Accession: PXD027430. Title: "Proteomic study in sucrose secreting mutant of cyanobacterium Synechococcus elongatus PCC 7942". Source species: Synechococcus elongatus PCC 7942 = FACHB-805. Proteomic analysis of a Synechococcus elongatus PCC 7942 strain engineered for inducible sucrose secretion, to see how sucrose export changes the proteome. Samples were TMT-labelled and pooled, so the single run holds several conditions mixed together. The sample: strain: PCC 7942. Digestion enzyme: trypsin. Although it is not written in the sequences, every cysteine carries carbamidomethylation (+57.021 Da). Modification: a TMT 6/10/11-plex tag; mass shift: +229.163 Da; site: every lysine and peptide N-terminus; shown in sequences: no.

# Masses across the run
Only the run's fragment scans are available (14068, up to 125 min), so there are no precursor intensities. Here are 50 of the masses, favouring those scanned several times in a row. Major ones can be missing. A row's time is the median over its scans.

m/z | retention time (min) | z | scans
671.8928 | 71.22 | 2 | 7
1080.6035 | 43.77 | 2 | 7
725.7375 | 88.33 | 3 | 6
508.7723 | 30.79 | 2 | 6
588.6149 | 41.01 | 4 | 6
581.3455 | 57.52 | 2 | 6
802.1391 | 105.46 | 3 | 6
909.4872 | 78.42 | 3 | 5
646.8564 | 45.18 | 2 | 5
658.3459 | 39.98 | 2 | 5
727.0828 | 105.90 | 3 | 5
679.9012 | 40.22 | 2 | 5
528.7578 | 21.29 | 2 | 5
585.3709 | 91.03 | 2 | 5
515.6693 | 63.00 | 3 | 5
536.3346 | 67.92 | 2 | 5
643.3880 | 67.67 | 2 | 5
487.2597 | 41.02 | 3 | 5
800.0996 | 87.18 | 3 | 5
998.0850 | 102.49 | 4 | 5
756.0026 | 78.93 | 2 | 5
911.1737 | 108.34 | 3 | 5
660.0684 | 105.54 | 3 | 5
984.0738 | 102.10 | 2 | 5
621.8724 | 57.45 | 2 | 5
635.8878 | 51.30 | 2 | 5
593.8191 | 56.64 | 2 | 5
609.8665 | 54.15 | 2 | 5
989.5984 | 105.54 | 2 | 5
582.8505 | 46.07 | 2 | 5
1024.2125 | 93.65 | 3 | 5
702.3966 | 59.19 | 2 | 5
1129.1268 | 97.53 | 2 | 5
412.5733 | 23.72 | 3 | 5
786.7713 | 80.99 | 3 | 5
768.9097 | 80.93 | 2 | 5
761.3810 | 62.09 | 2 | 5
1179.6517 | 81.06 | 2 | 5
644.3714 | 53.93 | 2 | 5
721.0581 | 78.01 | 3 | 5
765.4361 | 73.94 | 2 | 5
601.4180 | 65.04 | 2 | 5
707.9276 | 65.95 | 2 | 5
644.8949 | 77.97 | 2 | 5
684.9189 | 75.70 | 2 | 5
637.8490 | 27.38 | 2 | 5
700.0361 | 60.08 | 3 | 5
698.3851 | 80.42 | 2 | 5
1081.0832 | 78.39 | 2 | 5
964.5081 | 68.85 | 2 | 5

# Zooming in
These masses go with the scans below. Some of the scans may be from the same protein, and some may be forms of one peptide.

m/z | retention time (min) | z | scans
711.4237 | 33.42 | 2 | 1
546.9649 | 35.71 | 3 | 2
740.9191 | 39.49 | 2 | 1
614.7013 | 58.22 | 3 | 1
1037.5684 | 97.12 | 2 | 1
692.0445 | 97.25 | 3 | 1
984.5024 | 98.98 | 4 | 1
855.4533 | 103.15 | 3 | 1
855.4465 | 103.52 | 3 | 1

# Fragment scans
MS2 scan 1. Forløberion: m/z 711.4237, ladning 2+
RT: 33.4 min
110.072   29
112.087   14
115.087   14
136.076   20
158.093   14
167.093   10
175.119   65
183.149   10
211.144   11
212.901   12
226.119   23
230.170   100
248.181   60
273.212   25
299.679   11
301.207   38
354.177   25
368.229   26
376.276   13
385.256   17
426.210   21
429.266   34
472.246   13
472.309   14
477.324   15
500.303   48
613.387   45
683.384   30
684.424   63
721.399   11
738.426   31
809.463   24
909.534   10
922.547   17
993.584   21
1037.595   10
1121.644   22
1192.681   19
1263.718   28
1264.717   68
Annotation:
y1 +R	175.12
y3 +PL	385.26
y6 +PQQ	738.43
y7 +A	809.46
y8 +I	922.55
y9 +A	993.58
y10 +Q	1121.64
b1 +A	301.21
b2 +Q	429.27
b3 +A	500.30
b4 +I	613.39
b5 +A	684.42
b7 +PQ	909.53
b8 +Q	1037.60
y1-NH3	158.09
y3-NH3	368.23
y6-NH3	721.40
a1	273.21
a3	472.31
int PL-CO	183.15
int PL	211.14
int PQ	226.12
int PQQ	354.18
imm. R-NH3	112.09
intact tag	230.17
Peptide candidates:
1. AQAIAPQQPLR (confident, 99%)
From: TPR repeat (Synpcc7942_0561, Q31QS6)

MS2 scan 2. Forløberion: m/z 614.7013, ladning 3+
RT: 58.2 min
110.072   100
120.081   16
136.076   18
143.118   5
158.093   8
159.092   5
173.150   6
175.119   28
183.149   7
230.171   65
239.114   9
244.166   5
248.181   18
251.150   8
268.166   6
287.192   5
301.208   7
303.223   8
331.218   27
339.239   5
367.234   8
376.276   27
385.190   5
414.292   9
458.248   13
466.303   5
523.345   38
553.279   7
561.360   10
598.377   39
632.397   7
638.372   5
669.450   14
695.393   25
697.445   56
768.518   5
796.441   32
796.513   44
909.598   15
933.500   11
Annotation:
y1 +K	376.28
y2 +F	523.35
y3 +D	638.37
y4 +G	695.39
y5 +T	796.44
y6 +H	933.50
b1 +T	331.22
b4 +PLG	598.38
b5 +V	697.45
b6 +V	796.51
b7 +I	909.60
y6-H2O++	458.25
a1	303.22
a5	669.45
a6	768.52
int HT	239.11
int IH	251.15
int PLG	268.17
int PLGV	367.23
int PLGVV	466.30
imm. H	110.07
imm. F	120.08
intact tag	230.17
Peptide candidates:
1. TPLGVVIHTGDFK (confident, 99%)
From: Ribonuclease J (rnj, Q31M43)

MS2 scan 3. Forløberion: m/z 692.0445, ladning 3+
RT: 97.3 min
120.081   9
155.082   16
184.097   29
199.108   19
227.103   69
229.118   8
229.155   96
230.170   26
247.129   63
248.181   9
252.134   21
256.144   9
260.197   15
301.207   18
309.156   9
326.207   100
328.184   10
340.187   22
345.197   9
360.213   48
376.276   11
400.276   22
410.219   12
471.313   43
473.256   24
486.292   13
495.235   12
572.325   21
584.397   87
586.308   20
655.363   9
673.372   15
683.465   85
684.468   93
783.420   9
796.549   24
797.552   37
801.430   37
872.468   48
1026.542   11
Annotation:
y2 +PL	229.16
y3 +P	326.21
b1 +D	345.20
b2 +Q	473.26
b3 +V	572.33
b4 +T	673.37
b5 +Q	801.43
b6 +A	872.47
b8 +PG	1026.54
b4-H2O	655.36
b5-H2O	783.42
int PGP	252.13
int PGPWG	495.24
intact tag	230.17
Peptide candidates:
1. DQVTQAPGPWGPATLPPL (confident, 99%)
From: TPR repeat (Synpcc7942_0561, Q31QS6)

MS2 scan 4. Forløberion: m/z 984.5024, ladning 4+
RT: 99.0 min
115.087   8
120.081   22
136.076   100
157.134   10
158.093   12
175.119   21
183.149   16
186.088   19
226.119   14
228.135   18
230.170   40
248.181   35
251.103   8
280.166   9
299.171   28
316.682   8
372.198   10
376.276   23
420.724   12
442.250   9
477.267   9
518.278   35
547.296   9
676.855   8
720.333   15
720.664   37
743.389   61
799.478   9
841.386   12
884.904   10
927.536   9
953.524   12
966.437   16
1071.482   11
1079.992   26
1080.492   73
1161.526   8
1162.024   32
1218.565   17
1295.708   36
Annotation:
y1 +R	175.12
y7	799.48
y8 +Q	927.54
y12	1295.71
b3 +SSN	518.28
b5 +PQ	743.39
b7 +PI	953.52
y1-NH3	158.09
imm. F	120.08
imm. Y	136.08
intact tag	230.17
Peptide candidates:
1. SSNPQPISASTAAAFTAAFQQGNYPAAEQALQQALR (tentative, 60%)
2. none of these (tentative, 40%)
From: TPR repeat (Synpcc7942_0561, Q31QS6), if the peptide is right

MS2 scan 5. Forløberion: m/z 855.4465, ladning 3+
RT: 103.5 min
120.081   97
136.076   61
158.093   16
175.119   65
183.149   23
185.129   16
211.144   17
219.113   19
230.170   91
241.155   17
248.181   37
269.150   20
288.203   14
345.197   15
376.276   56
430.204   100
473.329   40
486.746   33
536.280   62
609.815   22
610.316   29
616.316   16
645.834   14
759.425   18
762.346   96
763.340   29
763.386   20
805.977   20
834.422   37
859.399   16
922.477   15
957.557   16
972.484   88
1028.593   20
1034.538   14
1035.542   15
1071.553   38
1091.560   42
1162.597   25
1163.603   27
Annotation:
y1 +R	175.12
y5	616.32
y6 +F	763.39
y7 +A	834.42
y9 +SL	1034.54
y10 +G	1091.56
y11 +A	1162.60
b5	762.35
b6 +P	859.40
b7 +L	972.48
b8 +V	1071.55
y1-NH3	158.09
int PL-CO	183.15
int AL	185.13
int PL	211.14
int FA	219.11
imm. F	120.08
intact tag	230.17
y9 M+1	1035.54
y11 M+1	1163.60
Peptide candidates:
1. QDSSDPLVFALAGSLAFAQQNR (confident, 98%)
From: TPR repeat (Synpcc7942_0561, Q31QS6)

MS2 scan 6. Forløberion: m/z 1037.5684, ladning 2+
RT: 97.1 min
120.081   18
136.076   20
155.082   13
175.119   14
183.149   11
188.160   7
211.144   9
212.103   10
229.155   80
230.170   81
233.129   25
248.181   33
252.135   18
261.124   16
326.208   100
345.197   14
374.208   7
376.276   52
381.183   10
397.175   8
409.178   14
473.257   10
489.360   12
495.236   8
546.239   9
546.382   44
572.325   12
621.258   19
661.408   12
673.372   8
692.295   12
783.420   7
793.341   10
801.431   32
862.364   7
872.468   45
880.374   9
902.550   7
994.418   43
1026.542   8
Same neutral mass as scan 3, in a different charge state and at about the same time. Recurring here: that scan's b2, b3, b4, b5, b6, b8, y2 and y3.
Annotation:
y2 +PL	229.16
y3 +P	326.21
b1 +D	345.20
b2 +Q	473.26
b3 +V	572.33
b4 +T	673.37
b5 +Q	801.43
b6 +A	872.47
b8 +PG	1026.54
y2-H2O	211.14
b5-H2O	783.42
int PGP	252.14
int PGPWG	495.24
intact tag	230.17
Peptide candidates:
1. DQVTQAPGPWGPATLPPL (fairly confident, 90%)
From: TPR repeat (Synpcc7942_0561, Q31QS6)

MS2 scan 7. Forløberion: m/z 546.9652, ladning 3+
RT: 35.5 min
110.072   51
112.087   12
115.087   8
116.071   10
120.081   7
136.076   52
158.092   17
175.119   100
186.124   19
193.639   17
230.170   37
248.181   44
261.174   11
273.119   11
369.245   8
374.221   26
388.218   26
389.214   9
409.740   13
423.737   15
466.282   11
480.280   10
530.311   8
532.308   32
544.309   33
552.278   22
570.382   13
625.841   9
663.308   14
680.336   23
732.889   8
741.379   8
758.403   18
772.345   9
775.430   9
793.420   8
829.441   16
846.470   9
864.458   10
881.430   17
Annotation:
y1 +R	175.12
y3 +VD	389.21
y4 +Y	552.28
y5 +Q	680.34
y6 +I	793.42
y7 +A	864.46
b1++ +R	193.64
b4 +YPE	775.43
b4++	388.22
b5 +A	846.47
b5++	423.74
b6++ +I	480.28
b7++ +Q	544.31
b8++ +Y	625.84
b10++ +VD	732.89
y1-NH3	158.09
y2-NH3	273.12
y5-NH3	663.31
b2-NH3	532.31
b4-NH3	758.40
b5-NH3	829.44
imm. R-NH3	112.09
imm. Y	136.08
intact tag	230.17
Peptide candidates:
1. RYPEAIQYVDR (confident, 99%)
From: TPR repeat (Synpcc7942_0561, Q31QS6)

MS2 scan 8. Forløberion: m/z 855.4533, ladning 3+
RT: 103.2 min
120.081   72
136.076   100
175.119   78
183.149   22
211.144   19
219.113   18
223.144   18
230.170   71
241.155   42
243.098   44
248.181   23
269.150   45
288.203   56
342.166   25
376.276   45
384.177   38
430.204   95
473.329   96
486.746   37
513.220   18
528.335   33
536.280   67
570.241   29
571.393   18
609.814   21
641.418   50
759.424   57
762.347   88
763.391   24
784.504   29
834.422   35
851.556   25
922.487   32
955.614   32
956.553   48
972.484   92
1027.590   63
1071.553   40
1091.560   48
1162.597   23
Same precursor as scan 5 and at about the same time. Shared peaks include that scan's b5, b7, b8, y1, y6, y7, y10 and y11.
Annotation:
y1 +R	175.12
y6	763.39
y7 +A	834.42
y10 +GSL	1091.56
y11 +A	1162.60
b5	762.35
b7 +PL	972.48
b8 +V	1071.55
imm. F	120.08
intact tag	230.17
Peptide candidates:
1. QDSSDPLVFALAGSLAFAQQNR (fairly confident, 90%)
From: TPR repeat (Synpcc7942_0561, Q31QS6)

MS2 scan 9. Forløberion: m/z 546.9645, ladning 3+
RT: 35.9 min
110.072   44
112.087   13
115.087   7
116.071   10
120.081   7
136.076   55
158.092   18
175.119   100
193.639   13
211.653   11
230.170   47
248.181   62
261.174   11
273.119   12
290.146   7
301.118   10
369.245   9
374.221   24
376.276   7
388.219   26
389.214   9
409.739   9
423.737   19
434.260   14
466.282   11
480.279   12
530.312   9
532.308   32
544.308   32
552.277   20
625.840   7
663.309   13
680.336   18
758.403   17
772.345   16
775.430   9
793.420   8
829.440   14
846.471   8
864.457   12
Same precursor as scan 7 and at about the same time. Recurring here: scan 7's b7++, b8++, y1, y3, y4, y5, y6 and y7.
Annotation:
y1 +R	175.12
y2 +D	290.15
y3 +V	389.21
y4 +Y	552.28
y5 +Q	680.34
y6 +I	793.42
y7 +A	864.46
b1++ +R	193.64
b4 +YPE	775.43
b4++	388.22
b5 +A	846.47
b5++	423.74
b6++ +I	480.28
b7++ +Q	544.31
b8++ +Y	625.84
y1-NH3	158.09
y2-NH3	273.12
y5-NH3	663.31
b2-NH3	532.31
b4-NH3	758.40
b5-NH3	829.44
imm. R-NH3	112.09
imm. Y	136.08
intact tag	230.17
Peptide candidates:
1. RYPEAIQYVDR (confident, 99%)
From: TPR repeat (Synpcc7942_0561, Q31QS6)

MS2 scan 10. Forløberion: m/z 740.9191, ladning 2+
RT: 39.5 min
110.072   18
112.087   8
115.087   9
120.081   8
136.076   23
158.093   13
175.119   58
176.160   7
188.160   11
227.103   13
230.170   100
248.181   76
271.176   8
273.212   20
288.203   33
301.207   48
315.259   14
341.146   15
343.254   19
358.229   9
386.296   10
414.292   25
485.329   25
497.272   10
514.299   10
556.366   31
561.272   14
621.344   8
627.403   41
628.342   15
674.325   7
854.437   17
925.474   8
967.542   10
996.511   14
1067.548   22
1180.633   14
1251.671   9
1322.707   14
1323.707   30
Annotation:
y1 +R	175.12
y2 +L	288.20
y4 +PE	514.30
y5 +N	628.34
y7 +PE	854.44
y8 +A	925.47
y9 +A	996.51
y10 +A	1067.55
y11 +I	1180.63
b1 +A	301.21
b2 +I	414.29
b3 +A	485.33
b4 +A	556.37
b5 +A	627.40
b8 +PEN	967.54
y1-NH3	158.09
y2-NH3	271.18
y4-NH3	497.27
a1	273.21
a2	386.30
int PE	227.10
int PEN	341.15
imm. R-NH3	112.09
intact tag	230.17
Peptide candidates:
1. AIAAAPENPELR (confident, 99%)
From: TPR repeat (Synpcc7942_0561, Q31QS6)

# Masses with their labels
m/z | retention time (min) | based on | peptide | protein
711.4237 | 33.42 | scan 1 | AQAIAPQQPLR | TPR repeat (Q31QS6)
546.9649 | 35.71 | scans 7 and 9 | RYPEAIQYVDR | TPR repeat (Q31QS6)
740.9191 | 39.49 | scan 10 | AIAAAPENPELR | TPR repeat (Q31QS6)
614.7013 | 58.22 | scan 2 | TPLGVVIHTGDFK | rnj
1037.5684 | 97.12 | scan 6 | DQVTQAPGPWGPATLPPL | TPR repeat (Q31QS6)
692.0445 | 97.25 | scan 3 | DQVTQAPGPWGPATLPPL | TPR repeat (Q31QS6)
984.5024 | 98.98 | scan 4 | SSNPQPISASTAAAFTAAFQQGNYPAAEQALQQALR (uncertain) | TPR repeat (Q31QS6), if the peptide is right
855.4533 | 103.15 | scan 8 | QDSSDPLVFALAGSLAFAQQNR | TPR repeat (Q31QS6)
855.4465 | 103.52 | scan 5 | QDSSDPLVFALAGSLAFAQQNR | TPR repeat (Q31QS6)

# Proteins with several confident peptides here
- Scans 1, 3, 5, 6, 7, 8, 9 and 10: 5 peptides of TPR repeat (Synpcc7942_0561, Q31QS6). These scans cover residues 71-92, 106-116, 224-246 and 314-331 of its 331 residues. Scan 4 may belong here too.